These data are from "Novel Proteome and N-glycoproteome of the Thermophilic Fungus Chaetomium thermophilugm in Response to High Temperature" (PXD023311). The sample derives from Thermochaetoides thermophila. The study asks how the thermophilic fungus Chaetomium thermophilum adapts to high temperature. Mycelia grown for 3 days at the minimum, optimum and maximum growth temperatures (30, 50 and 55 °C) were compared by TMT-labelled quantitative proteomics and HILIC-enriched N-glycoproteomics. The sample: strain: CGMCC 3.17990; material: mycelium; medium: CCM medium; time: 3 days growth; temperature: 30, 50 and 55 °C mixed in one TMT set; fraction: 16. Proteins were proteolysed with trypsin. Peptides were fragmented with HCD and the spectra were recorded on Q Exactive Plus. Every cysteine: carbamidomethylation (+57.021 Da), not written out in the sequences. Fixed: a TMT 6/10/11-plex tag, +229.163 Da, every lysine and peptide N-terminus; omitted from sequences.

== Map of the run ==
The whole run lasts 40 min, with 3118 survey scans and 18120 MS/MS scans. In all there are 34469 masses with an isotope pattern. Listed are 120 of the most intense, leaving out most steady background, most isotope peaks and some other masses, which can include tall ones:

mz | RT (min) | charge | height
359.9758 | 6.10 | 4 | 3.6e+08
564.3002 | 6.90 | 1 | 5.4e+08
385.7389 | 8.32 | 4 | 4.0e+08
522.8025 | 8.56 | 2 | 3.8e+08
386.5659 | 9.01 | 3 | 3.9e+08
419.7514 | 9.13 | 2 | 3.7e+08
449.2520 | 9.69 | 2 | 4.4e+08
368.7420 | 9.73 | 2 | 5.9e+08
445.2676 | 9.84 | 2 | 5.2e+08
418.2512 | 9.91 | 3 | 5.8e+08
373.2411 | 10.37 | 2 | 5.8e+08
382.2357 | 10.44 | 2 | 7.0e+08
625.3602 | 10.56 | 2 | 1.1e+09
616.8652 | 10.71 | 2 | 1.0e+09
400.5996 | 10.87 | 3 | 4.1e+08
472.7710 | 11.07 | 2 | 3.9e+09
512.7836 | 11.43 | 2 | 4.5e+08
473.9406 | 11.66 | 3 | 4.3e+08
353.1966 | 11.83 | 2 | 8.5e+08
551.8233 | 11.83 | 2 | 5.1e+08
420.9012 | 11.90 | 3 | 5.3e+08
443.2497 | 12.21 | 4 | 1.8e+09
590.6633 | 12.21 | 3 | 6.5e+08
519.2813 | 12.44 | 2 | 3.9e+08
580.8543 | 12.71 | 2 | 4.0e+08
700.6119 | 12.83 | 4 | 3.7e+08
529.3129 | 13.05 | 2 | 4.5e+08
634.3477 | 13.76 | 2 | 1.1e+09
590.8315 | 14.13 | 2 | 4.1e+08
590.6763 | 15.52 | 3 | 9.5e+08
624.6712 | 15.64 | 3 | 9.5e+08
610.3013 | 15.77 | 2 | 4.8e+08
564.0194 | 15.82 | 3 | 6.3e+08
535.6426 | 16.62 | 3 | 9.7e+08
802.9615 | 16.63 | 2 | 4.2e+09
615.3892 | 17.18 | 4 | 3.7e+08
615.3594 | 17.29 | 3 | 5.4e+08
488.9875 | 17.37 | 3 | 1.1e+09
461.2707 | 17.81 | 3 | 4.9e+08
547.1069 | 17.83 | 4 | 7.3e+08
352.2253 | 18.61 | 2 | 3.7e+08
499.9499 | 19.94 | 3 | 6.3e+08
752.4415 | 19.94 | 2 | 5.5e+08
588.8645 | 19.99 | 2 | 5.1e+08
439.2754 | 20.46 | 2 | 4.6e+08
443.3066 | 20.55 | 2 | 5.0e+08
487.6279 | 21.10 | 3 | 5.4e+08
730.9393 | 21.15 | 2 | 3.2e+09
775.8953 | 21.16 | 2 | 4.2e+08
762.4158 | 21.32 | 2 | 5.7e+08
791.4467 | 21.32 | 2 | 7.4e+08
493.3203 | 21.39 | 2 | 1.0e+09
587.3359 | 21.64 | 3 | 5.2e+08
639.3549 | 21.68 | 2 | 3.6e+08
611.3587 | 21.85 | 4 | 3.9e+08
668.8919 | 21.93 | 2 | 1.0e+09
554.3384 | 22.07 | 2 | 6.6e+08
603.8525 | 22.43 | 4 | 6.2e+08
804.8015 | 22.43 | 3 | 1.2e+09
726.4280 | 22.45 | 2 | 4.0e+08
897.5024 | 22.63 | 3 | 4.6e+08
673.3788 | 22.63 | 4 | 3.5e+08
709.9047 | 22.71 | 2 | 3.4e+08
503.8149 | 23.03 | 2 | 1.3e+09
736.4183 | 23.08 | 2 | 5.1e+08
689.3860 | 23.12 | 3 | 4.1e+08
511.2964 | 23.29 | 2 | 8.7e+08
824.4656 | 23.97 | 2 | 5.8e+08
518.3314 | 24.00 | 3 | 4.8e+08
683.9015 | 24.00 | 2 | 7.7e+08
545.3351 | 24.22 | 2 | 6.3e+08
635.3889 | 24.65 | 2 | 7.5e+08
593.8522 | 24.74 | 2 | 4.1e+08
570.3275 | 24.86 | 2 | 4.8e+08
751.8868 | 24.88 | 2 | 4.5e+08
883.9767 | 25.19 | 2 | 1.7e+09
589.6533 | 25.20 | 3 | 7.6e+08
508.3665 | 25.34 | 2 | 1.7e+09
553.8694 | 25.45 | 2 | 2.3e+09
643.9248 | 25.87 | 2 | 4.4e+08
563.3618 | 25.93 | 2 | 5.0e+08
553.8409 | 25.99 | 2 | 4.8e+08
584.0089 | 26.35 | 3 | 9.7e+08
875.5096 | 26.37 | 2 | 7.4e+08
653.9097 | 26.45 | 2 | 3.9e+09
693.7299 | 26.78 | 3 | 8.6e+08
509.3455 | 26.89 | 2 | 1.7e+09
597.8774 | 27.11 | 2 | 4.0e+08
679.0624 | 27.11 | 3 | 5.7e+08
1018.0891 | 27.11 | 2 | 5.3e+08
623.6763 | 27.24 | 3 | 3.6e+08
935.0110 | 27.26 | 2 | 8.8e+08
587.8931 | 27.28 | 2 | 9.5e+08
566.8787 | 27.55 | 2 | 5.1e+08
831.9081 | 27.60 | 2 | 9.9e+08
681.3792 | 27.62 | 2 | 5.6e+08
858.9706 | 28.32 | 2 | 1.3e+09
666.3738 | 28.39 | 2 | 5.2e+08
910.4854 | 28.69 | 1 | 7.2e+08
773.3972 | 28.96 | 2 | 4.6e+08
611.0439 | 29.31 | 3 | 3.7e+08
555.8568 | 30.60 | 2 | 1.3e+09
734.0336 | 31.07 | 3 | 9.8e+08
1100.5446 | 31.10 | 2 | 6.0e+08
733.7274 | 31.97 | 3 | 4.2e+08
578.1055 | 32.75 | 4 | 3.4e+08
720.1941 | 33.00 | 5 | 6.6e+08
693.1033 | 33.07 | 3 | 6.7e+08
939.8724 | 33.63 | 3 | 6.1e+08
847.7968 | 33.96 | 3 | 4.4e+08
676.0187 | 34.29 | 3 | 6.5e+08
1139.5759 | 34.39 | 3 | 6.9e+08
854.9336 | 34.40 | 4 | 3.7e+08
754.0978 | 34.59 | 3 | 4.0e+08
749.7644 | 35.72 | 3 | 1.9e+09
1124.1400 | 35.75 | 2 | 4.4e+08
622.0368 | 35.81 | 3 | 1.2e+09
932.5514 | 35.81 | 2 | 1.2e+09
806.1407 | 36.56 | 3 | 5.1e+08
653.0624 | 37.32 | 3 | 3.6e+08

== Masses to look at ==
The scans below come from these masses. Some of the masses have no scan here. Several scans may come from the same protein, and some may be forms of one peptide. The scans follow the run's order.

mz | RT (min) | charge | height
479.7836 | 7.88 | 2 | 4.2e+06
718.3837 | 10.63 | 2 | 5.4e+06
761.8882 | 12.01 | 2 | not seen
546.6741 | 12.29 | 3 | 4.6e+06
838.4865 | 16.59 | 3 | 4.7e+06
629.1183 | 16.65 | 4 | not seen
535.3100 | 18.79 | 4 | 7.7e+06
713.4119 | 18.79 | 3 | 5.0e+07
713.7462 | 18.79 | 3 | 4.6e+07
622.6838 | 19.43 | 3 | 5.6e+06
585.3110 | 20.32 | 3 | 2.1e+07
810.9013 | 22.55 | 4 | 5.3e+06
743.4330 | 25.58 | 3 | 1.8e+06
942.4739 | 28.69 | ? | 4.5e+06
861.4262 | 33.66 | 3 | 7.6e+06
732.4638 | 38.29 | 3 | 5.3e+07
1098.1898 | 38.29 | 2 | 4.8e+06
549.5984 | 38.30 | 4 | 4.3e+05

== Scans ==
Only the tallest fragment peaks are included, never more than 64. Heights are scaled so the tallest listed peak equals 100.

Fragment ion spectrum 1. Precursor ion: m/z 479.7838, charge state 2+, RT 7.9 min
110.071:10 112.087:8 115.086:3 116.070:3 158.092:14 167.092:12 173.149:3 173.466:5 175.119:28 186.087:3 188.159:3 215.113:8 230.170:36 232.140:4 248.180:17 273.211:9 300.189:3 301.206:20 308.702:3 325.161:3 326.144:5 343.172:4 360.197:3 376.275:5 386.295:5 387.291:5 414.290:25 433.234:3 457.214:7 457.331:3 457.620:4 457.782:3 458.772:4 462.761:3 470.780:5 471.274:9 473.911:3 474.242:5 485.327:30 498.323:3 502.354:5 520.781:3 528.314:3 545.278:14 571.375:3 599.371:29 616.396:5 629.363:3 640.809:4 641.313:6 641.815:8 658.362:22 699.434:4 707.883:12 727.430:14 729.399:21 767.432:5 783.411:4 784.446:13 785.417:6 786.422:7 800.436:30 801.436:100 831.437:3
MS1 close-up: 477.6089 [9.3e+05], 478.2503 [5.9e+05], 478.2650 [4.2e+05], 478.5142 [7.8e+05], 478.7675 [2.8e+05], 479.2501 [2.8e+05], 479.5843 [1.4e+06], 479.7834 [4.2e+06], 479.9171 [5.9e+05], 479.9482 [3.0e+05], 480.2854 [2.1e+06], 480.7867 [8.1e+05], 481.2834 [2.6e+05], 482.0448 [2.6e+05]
Match: ALANQGR [0.99]
Fragment annotation: 230.170 cleaved tag, 485.327 b3, 599.371 b4, 175.119 y1, 414.290 b2, 658.362 y6, 301.206 b1, 158.092 y1-NH3, 727.430 b5, 545.278 y5, 784.446 b6, 273.211 a1, 471.274 parent-NH3++, 215.113 y2-NH3, 112.087 Imm-R-NH3, 457.214 y4-NH3, 474.242 y4, 386.295 a2, 470.780 parent-H2O++, 699.434 a5, 232.140 y2, 343.172 y3-NH3, 360.197 y3, 457.331 a3, 571.375 a4, 186.087 internal-AN

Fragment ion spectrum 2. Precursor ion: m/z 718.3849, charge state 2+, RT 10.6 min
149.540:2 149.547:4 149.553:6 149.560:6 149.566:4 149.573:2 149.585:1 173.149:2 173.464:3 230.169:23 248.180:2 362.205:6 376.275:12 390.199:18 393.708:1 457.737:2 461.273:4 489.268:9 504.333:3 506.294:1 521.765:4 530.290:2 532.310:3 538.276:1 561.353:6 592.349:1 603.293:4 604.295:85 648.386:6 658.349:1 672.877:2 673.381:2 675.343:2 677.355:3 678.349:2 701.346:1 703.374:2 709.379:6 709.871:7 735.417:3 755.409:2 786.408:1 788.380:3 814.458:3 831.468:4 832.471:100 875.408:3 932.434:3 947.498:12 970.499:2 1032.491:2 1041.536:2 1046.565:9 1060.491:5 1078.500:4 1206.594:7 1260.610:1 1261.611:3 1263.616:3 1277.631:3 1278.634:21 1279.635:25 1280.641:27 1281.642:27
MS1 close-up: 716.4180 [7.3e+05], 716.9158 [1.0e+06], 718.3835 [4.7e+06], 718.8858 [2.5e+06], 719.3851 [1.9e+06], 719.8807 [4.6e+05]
Match: CVDPSSGQK [0.99]
Fragment annotation: 832.471 y6, 604.295 b3, 230.169 cleaved tag, 390.199 b1, 947.498 y7, 376.275 y1, 489.268 b2, 1046.565 y8, 709.871 parent-NH3++, 561.353 y3, 648.386 y4, 362.205 a1, 709.379 parent-H2O++, 1060.491 b8, 461.273 a2, 735.417 y5, 875.408 b6, 504.333 y2, 932.434 b7, 788.380 b5, 814.458 y6-H2O, 1032.491 a8, 701.346 b4

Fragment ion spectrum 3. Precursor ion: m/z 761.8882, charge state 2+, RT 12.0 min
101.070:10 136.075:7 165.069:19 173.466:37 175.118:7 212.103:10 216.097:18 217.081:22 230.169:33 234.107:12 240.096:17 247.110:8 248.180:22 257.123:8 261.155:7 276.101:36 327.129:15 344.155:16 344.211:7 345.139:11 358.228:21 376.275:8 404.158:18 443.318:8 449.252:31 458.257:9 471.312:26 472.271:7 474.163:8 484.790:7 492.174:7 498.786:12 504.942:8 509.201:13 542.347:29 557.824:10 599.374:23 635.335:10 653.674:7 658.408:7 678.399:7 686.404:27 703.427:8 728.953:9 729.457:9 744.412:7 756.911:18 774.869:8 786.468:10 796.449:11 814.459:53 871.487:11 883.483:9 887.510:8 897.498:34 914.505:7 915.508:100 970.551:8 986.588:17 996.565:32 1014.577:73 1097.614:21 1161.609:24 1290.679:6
Match: QIAGSQTVM[Oxidation]QQS [0.99]
Fragment annotation: 915.508 b7, 1014.577 b8, 814.459 b6, 276.101 internal-M[Oxidation]Q, 897.498 b7-H2O, 230.169 cleaved tag, 996.565 b8-H2O, 542.347 b3, 686.404 b5, 471.312 b2, 1161.609 b9, 599.374 b4, 217.081 y2-NH3, 1097.614 b9-CH4SO, 358.228 b1, 216.097 y2-H2O, 404.158 internal-M[Oxidation]QQ, 344.155 y3-H2O, 509.201 y4, 234.107 y2, 796.449 b6-H2O, 345.139 y3-NH3, 786.468 a6, 101.070 Imm-Q, 257.123 internal-QQ, 443.318 a2, 247.110 internal-VM[Oxidation], 887.510 a7, 658.408 a5, 492.174 y4-NH3

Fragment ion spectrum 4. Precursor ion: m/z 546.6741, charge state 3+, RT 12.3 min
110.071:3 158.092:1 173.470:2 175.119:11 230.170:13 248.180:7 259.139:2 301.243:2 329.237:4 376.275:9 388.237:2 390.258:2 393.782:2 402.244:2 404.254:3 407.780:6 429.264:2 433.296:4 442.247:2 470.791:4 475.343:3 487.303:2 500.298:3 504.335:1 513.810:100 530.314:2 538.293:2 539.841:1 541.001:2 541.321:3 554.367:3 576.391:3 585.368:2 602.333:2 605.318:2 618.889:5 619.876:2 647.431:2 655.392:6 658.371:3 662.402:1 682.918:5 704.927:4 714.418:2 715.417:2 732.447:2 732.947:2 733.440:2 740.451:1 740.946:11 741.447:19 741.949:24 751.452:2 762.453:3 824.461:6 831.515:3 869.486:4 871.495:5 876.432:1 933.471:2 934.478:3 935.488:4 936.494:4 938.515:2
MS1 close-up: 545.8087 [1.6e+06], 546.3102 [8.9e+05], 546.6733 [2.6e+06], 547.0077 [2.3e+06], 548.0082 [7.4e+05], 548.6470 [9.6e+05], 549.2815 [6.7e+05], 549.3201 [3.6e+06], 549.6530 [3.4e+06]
Match: VAGKPPVEQVR [0.90]
Fragment annotation: 230.170 cleaved tag, 175.119 y1, 824.461 y7, 407.780 b4++, 655.392 y10++, 618.889 b8++, 682.918 b9++, 329.237 b1, 554.367 b7++, 732.947 b10++ 13C, 732.447 b10++, 301.243 a1, 541.001 parent-NH3+++, 619.876 y9++, 402.244 y3, 158.092 y1-NH3

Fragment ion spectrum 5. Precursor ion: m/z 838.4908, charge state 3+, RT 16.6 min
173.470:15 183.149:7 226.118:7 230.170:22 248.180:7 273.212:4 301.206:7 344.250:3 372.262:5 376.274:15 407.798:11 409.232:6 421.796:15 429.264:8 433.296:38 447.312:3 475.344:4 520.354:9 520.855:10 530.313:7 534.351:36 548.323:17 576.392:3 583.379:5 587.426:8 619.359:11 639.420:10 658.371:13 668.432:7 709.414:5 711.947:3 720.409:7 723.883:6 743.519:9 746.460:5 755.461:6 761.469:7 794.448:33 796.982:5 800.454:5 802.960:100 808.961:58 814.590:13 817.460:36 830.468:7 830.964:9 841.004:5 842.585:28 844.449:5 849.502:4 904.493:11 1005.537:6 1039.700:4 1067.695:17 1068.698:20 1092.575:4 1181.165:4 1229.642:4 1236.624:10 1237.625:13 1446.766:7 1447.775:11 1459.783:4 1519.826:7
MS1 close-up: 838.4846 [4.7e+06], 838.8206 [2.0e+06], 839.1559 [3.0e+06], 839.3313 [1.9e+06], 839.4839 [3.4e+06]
Match: KVGVPQPIGSSTSPTAN[Deamidated]GK [0.99]
Fragment annotation: 433.296 y2, 817.460 y6, 534.351 b6++, 842.585 b4, 230.170 cleaved tag, 1068.698 b6 13C, 548.323 y3, 1067.695 b6, 421.796 b4++, 376.274 y1, 1237.625 y11 13C, 814.590 a4, 1447.775 y13 13C, 904.493 y7, 619.359 y4, 639.420 b8++, 1236.624 y11, 743.519 b3, 587.426 b1, 530.313 y3-H2O, 720.409 y5, 1446.766 y13, 409.232 y6++, 1005.537 y8, 723.883 y13++, 372.262 b3++, 1039.700 a6, 1092.575 y9

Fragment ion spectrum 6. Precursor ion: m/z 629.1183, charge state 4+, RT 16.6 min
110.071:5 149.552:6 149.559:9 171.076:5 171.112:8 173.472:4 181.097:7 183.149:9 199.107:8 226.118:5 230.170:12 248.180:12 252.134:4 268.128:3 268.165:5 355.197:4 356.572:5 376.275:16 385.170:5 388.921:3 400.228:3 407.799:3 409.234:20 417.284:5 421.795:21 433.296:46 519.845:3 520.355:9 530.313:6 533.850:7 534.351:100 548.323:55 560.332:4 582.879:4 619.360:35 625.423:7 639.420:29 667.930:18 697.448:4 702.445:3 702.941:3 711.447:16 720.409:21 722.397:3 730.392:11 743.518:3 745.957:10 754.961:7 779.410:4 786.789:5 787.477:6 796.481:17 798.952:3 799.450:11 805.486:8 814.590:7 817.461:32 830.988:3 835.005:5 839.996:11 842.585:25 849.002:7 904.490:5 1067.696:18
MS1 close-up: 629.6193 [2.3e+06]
The same neutral mass as scan 5, at another charge and at about the same time. Recurring here: that scan's y1, y2, y3, y4, y5, y6, y6++ and y7.
Match: KVGVPQPIGSSTSPTAN[Deamidated]GK [0.99]
Fragment annotation: 534.351 b6++, 548.323 y3, 433.296 y2, 619.360 y4, 817.461 y6, 639.420 b8++, 842.585 b4, 421.795 b4++, 720.409 y5, 409.234 y6++, 1067.696 b6, 667.930 b9++, 796.481 b12-H2O++, 711.447 b10++, 376.275 y1, 230.170 cleaved tag, 839.996 b13-H2O++, 799.450 y6-H2O, 745.957 b11-H2O++, 199.107 internal-PT, 171.112 internal-IG, 805.486 b12++, 754.961 b11++, 814.590 a4, 181.097 internal-PT-H2O, 849.002 b13++, 530.313 y3-H2O, 226.118 internal-PQ, 268.165 internal-PIG, 904.490 y7, 385.170 internal-PTAN[Deamidated], 582.879 b7++, 355.197 internal-PIGS, 743.518 b3, 400.228 y6-H2O++, 702.941 b10-H2O++ 13C, 702.445 b10-H2O++

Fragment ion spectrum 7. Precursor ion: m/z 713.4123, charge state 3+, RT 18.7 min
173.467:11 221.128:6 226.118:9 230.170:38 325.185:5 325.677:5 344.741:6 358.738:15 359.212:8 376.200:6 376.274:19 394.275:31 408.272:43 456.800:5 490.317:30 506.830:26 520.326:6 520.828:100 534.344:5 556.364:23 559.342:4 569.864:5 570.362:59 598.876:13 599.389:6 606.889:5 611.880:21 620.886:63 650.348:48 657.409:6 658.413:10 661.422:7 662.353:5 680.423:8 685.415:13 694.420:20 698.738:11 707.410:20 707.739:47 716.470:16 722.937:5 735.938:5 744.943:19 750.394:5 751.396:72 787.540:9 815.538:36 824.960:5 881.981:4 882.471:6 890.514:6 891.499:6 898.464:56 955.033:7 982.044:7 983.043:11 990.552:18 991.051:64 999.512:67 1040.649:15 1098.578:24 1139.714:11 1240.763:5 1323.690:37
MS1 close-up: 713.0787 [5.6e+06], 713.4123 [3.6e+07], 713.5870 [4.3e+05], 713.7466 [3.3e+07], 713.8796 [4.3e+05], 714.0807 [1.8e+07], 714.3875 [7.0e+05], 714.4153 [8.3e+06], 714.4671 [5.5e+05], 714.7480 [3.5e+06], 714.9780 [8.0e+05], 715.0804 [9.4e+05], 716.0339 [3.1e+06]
Match: EKVPQVTFTCNK [0.99]
Fragment annotation: 520.828 b5++, 751.396 y4, 999.512 y6, 620.886 b7++, 570.362 b6++, 898.464 y5, 650.348 y3, 707.739 parent-NH3+++, 408.272 b3++, 230.170 cleaved tag, 1323.690 y9, 815.538 b3, 490.317 y2, 1098.578 y7, 611.880 b7-H2O++, 707.410 parent-H2O+++, 694.420 b8++, 376.274 y1, 744.943 b9++, 716.470 b2, 1040.649 b5, 358.738 b2++, 685.415 b8-H2O++, 1139.714 b6, 787.540 a3, 226.118 internal-PQ, 359.212 b1, 890.514 y11++, 376.200 y4++, 325.185 internal-VPQ, 824.960 b10++, 662.353 y9++, 1240.763 b7, 456.800 b4++, 735.938 b9-H2O++, 325.677 y3++, 881.981 b11++

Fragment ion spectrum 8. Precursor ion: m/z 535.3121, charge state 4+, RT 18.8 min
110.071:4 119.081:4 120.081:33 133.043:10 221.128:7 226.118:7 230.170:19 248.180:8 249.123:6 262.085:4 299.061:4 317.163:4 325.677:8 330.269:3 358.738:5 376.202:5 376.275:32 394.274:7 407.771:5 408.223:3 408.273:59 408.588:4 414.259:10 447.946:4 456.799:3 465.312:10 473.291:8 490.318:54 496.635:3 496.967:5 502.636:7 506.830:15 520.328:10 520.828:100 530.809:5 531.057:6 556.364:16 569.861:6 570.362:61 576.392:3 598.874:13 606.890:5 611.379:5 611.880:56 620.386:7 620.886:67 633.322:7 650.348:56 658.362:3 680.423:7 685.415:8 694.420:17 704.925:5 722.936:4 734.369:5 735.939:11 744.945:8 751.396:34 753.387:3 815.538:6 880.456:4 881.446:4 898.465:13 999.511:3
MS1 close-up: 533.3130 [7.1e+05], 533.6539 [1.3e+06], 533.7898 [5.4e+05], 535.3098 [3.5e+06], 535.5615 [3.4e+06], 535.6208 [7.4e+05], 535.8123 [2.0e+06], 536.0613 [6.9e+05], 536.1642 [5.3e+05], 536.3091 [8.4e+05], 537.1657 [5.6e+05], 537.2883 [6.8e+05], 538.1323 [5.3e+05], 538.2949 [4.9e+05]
Same neutral mass as scan 7, at another charge and at about the same time. Recurring here: that scan's y1, y2, y3, y3++, y4, y4++, y5 and y6.
Match: EKVPQVTFTCNK [0.98]
Fragment annotation: 520.828 b5++, 620.886 b7++, 570.362 b6++, 408.273 b3++, 611.880 b7-H2O++, 650.348 y3, 490.318 y2, 751.396 y4, 120.081 Imm-F, 376.275 y1, 230.170 cleaved tag, 694.420 b8++, 898.465 y5, 735.939 b9-H2O++, 133.043 Imm-C(cam), 744.945 b9++, 685.415 b8-H2O++, 325.677 y3++, 473.291 y2-NH3, 633.322 y3-NH3, 221.128 internal-TF-CO, 226.118 internal-PQ, 815.538 b3, 531.057 parent-NH3++++, 249.123 internal-TF, 376.202 y4++, 530.809 parent-H2O++++, 358.738 b2++, 734.369 y4-NH3, 880.456 y5-H2O, 262.085 internal-TC, 317.163 y3-NH3++, 881.446 y5-NH3, 456.799 b4++, 999.511 y6

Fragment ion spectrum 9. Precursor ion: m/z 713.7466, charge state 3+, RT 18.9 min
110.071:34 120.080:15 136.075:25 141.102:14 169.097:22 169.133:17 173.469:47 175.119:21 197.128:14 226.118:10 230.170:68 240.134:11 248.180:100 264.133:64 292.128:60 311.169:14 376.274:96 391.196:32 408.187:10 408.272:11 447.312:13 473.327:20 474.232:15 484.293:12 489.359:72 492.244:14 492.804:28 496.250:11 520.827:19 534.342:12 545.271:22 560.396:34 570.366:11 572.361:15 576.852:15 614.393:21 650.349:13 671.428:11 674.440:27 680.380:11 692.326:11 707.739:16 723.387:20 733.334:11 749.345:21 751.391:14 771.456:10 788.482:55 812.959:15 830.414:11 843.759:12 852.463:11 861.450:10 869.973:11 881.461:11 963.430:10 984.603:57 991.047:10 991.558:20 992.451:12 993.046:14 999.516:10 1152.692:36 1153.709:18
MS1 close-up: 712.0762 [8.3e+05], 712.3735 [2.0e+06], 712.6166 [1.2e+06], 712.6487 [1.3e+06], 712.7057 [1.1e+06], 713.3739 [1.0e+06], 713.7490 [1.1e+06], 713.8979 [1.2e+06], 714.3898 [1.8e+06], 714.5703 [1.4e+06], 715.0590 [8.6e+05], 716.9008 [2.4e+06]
Match: EKVPQVTFTCNK picked at isotope +1 [0.75]
Fragment annotation: 376.274 y1, 230.170 cleaved tag, 520.827 b5++, 707.739 parent-NH3+++, 120.080 Imm-F, 751.391 y4, 650.349 y3, 570.366 b6++, 408.272 b3++, 999.516 y6

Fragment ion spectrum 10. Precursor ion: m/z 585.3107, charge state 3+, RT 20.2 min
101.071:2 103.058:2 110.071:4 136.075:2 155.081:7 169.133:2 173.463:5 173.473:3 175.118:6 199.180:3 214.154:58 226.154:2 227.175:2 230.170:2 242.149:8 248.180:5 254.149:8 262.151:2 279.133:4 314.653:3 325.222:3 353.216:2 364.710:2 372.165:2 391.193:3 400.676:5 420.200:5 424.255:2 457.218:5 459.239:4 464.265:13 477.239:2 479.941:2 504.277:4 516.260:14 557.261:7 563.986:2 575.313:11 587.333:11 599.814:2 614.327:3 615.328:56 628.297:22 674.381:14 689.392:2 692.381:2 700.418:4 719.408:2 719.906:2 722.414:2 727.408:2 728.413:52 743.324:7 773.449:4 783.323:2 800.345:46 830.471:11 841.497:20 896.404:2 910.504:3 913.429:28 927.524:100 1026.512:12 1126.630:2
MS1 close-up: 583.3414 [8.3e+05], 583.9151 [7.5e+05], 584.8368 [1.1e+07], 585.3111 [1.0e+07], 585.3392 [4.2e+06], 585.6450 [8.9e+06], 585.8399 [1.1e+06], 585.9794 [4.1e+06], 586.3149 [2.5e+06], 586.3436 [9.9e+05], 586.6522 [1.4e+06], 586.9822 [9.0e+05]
Match: NDGVILLGDAHNMR [0.99]
Fragment annotation: 615.328 b4, 728.413 b5, 800.345 y7, 913.429 y8, 628.297 y5, 841.497 b6, 516.260 b3, 1026.512 y9, 587.333 a4, 743.324 y6, 557.261 y4, 175.118 y1, 457.218 y8++, 400.676 y7++, 420.200 y3, 110.071 Imm-H, 279.133 y4++, 459.239 b2, 700.418 a5, 199.180 internal-IL-CO, 314.653 y5++, 1126.630 b9, 783.323 y7-NH3, 372.165 y6++, 227.175 internal-IL, 230.170 cleaved tag, 896.404 y8-NH3

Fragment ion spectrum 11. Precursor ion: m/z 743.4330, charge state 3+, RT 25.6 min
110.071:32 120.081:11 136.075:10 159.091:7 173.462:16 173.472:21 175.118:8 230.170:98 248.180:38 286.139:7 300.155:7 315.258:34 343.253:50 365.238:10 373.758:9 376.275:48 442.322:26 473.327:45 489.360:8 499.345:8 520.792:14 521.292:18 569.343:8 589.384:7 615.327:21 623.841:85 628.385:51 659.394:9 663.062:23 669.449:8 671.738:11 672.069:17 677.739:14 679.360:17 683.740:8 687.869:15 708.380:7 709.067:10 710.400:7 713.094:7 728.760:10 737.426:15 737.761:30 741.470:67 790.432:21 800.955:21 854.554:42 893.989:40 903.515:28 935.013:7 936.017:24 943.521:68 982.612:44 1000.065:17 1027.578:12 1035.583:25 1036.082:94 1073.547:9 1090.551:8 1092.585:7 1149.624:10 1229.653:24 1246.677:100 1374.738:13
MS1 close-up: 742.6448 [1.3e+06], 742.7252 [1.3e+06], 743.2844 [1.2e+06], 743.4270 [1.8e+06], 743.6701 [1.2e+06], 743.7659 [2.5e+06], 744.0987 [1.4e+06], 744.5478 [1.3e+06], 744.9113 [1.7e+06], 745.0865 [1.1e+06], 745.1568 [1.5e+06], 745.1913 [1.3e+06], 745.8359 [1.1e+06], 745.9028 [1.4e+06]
Match: IVGELLQPGGCETLRK [0.99]
Fragment annotation: 1246.677 y9, 230.170 cleaved tag, 623.841 y9++, 943.521 y15++, 741.470 b5, 628.385 b4, 343.253 b1, 376.275 y1, 982.612 b7, 854.554 b6, 893.989 y14++, 315.258 a1, 737.761 parent-NH3+++, 442.322 b2, 1035.583 y6, 1229.653 y9-NH3, 800.955 y12++, 615.327 y9-NH3++, 679.360 y10-NH3++, 737.426 parent-H2O+++, 687.869 y10++, 1374.738 y10, 1149.624 y8, 373.758 y4++, 499.345 b3, 935.013 y15-NH3++, 300.155 internal-GEL, 286.139 internal-VGE

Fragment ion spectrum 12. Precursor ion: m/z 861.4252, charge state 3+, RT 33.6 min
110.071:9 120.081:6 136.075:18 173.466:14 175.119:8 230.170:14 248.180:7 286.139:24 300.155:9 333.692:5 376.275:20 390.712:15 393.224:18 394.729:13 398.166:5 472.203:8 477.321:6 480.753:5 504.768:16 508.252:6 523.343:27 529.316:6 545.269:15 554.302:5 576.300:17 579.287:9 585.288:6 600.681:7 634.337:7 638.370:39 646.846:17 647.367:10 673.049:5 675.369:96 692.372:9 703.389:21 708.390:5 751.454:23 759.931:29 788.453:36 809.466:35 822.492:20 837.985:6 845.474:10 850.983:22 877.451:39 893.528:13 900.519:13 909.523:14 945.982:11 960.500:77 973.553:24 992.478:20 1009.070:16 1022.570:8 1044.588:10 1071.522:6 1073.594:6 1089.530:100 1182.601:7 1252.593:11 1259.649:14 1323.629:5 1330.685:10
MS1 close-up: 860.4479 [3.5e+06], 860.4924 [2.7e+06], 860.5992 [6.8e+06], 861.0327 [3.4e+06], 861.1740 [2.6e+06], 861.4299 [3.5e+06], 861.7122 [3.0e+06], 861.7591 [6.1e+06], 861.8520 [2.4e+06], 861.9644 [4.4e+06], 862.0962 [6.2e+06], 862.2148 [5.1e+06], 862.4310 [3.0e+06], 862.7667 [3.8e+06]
Match: ASMGVIGDLADAYPN[Deamidated]GQLADAFR [0.99]
Fragment annotation: 1089.530 y10, 675.369 b5, 960.500 b8, 877.451 y8, 788.453 b6, 286.139 internal-IGD, 992.478 y9, 393.224 y3, 136.075 Imm-Y, 576.300 b4, 545.269 y10++, 1259.649 b11, 230.170 cleaved tag, 1252.593 y11, 1330.685 b12, 845.474 b7, 300.155 internal-DLA, 579.287 y5, 692.372 y6, 175.119 y1, 120.081 Imm-F, 1073.594 b9, 1071.522 y10-H2O, 508.252 y4, 398.166 internal-PN[Deamidated]GQ, 1323.629 y12

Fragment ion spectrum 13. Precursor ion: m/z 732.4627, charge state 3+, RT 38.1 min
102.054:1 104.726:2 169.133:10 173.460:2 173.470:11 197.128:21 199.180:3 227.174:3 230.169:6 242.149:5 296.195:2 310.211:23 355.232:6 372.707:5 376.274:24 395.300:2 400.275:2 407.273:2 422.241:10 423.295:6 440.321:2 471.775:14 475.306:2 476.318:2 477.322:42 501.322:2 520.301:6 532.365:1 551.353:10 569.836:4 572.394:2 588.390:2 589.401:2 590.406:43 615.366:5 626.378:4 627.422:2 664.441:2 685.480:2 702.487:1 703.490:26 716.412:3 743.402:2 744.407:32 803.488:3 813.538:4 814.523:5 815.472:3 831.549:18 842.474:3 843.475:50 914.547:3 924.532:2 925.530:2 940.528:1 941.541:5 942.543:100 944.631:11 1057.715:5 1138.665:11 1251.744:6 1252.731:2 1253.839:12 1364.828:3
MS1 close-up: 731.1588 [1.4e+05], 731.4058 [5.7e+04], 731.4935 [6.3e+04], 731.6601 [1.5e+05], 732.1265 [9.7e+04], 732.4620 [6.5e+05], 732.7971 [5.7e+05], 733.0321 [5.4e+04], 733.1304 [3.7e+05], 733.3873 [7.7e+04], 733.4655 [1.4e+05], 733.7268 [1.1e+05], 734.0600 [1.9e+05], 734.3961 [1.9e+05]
Match: VATNEVVPVLLQLLTK [0.99]
Fragment annotation: 942.543 b7, 843.475 b6, 590.406 y3, 477.322 y2, 744.407 b5, 703.490 y4, 376.274 y1, 310.211 internal-PVL, 197.128 internal-VP, 831.549 y5, 1253.839 y9, 1138.665 b9, 944.631 y6, 169.133 internal-VP-CO, 551.353 internal-PVLLQ, 1251.744 b10, 423.295 internal-PVLL, 355.232 internal-LLQ, 230.169 cleaved tag, 615.366 b4, 1057.715 y7, 242.149 internal-LQ, 814.523 y5-NH3, 813.538 y5-H2O, 1364.828 b11, 199.180 internal-LL-CO, 914.547 a7, 227.174 internal-LL, 716.412 a5, 572.394 y3-H2O, 407.273 y5-H2O++, 664.441 internal-PVLLQL, 925.530 b7-H2O 13C, 296.195 internal-VVP, 501.322 b3, 400.275 b2, 924.532 b7-H2O, 627.422 y9++, 685.480 y4-H2O, 102.054 Imm-E

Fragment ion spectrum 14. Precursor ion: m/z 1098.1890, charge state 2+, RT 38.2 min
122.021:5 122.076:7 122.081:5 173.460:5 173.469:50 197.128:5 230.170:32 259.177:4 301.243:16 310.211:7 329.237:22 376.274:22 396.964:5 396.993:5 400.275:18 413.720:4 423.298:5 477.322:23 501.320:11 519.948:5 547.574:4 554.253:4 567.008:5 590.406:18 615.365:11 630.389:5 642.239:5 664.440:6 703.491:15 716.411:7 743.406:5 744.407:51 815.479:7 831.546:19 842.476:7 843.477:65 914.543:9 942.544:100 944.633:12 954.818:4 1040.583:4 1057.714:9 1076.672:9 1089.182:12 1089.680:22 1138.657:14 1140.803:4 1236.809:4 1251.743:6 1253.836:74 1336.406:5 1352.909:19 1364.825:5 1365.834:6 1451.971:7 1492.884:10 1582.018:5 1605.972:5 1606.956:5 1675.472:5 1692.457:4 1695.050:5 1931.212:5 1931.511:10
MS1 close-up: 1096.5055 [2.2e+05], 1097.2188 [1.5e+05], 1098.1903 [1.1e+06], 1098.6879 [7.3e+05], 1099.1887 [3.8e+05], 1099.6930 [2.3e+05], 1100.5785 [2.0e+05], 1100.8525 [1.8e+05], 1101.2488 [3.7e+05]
Same neutral mass as scan 13, in a different charge state and at about the same time. The peaks in common include scan 13's y1, y2, y3, y4, y5, y6, y7 and y9.
Match: VATNEVVPVLLQLLTK [0.99]
Fragment annotation: 942.544 b7, 1253.836 y9, 843.477 b6, 744.407 b5, 230.170 cleaved tag, 477.322 y2, 1089.680 parent-NH3++, 329.237 b1, 376.274 y1, 831.546 y5, 1352.909 y10, 590.406 y3, 400.275 b2, 301.243 a1, 703.491 y4, 1138.657 b9, 1089.182 parent-H2O++, 944.633 y6, 501.320 b3, 615.365 b4, 1492.884 b12, 914.543 a7, 1057.714 y7, 310.211 internal-PVL, 716.411 a5, 1451.971 y11, 815.479 a6, 664.440 internal-PVLLQL, 1365.834 b11 13C, 1251.743 b10, 1364.825 b11, 1695.050 y13, 1605.972 b13, 423.298 internal-PVLL, 197.128 internal-VP, 1236.809 y9-NH3

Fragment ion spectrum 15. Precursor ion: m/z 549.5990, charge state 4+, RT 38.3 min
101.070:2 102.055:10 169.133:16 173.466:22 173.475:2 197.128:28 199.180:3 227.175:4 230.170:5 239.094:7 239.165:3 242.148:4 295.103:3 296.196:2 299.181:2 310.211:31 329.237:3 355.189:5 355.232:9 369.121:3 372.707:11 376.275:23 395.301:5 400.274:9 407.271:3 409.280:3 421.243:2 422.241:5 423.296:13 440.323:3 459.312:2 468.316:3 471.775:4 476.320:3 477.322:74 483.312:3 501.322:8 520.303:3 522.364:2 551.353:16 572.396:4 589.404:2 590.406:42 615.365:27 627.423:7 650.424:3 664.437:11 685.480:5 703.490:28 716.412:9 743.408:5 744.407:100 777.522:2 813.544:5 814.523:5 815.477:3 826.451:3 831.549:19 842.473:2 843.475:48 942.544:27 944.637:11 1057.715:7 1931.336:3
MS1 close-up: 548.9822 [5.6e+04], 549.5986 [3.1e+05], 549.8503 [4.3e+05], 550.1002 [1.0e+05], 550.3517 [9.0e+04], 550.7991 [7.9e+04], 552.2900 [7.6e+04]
The same neutral mass as scan 13, in a different charge state and at about the same time. Shared peaks include scan 13's y1, y2, y3, y4, y5, y6, y7 and y9++.
Match: VATNEVVPVLLQLLTK [0.99]
Fragment annotation: 744.407 b5, 477.322 y2, 843.475 b6, 590.406 y3, 310.211 internal-PVL, 703.490 y4, 197.128 internal-VP, 942.544 b7, 615.365 b4, 376.275 y1, 831.549 y5, 551.353 internal-PVLLQ, 169.133 internal-VP-CO, 423.296 internal-PVLL, 944.637 y6, 664.437 internal-PVLLQL, 102.055 Imm-E, 355.232 internal-LLQ, 716.412 a5, 400.274 b2, 501.322 b3, 1057.715 y7, 627.423 y9++, 230.170 cleaved tag, 814.523 y5-NH3, 685.480 y4-H2O, 813.544 y5-H2O, 227.175 internal-LL, 572.396 y3-H2O, 242.148 internal-LQ, 199.180 internal-LL-CO, 826.451 b6-NH3, 329.237 b1, 409.280 internal-VPVL, 239.165 y2++, 407.271 y5-H2O++, 468.316 internal-LLQL, 815.477 a6, 483.312 b3-H2O, 101.070 Imm-Q, 296.196 internal-VVP, 459.312 y2-H2O

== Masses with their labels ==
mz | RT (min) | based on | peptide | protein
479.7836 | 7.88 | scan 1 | ALANQGR | Squalene monooxygenase (G0S5A1)
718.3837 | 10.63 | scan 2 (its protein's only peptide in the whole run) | CVDPSSGQK | Gamma-butyrobetaine hydroxylase-like protein (G0S378) (rests on one peptide)
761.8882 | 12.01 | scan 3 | QIAGSQTVM[Oxidation]QQS | Importin-95 (G0S143)
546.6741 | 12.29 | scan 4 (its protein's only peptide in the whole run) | VAGKPPVEQVR | MAP kinase kinase kinase (G0SEW1) (rests on one peptide)
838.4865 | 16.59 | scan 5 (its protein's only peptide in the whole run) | KVGVPQPIGSSTSPTAN[Deamidated]GK | Protein phosphatase PP2A regulatory subunit B (G0S0I9) (rests on one peptide)
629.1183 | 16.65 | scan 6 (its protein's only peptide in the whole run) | KVGVPQPIGSSTSPTAN[Deamidated]GK | Protein phosphatase PP2A regulatory subunit B (G0S0I9) (rests on one peptide)
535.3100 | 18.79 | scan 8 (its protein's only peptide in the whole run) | EKVPQVTFTCNK | Uncharacterized protein (G0SBX3) (rests on one peptide)
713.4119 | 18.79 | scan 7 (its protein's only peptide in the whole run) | EKVPQVTFTCNK | Uncharacterized protein (G0SBX3) (rests on one peptide)
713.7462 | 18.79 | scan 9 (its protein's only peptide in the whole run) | EKVPQVTFTCNK picked at isotope +1 (uncertain) | Uncharacterized protein (G0SBX3), if the peptide is right (rests on one peptide)
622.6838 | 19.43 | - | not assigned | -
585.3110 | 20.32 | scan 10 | NDGVILLGDAHNMR | Squalene monooxygenase (G0S5A1)
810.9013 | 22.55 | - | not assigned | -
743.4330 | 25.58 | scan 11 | IVGELLQPGGCETLRK | Squalene monooxygenase (G0S5A1)
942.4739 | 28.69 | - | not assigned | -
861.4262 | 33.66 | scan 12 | ASMGVIGDLADAYPN[Deamidated]GQLADAFR | Importin-95 (G0S143)
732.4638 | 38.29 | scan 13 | VATNEVVPVLLQLLTK | Importin-95 (G0S143)
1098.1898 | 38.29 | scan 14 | VATNEVVPVLLQLLTK | Importin-95 (G0S143)
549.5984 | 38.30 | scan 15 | VATNEVVPVLLQLLTK | Importin-95 (G0S143)

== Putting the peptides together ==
- Scans 1, 10 and 11: 3 peptides of Squalene monooxygenase (CTHT_0032780, G0S5A1, Chaetomium thermophilum). These scans cover residues 41-47, 62-77 and 323-336 of its 499 residues.
- Scans 3, 12, 13, 14 and 15: 3 peptides of Importin-95 (CTHT_0012280, G0S143, Chaetomium thermophilum). These scans cover residues 322-337, 809-831 and 866-877 of its 877 residues.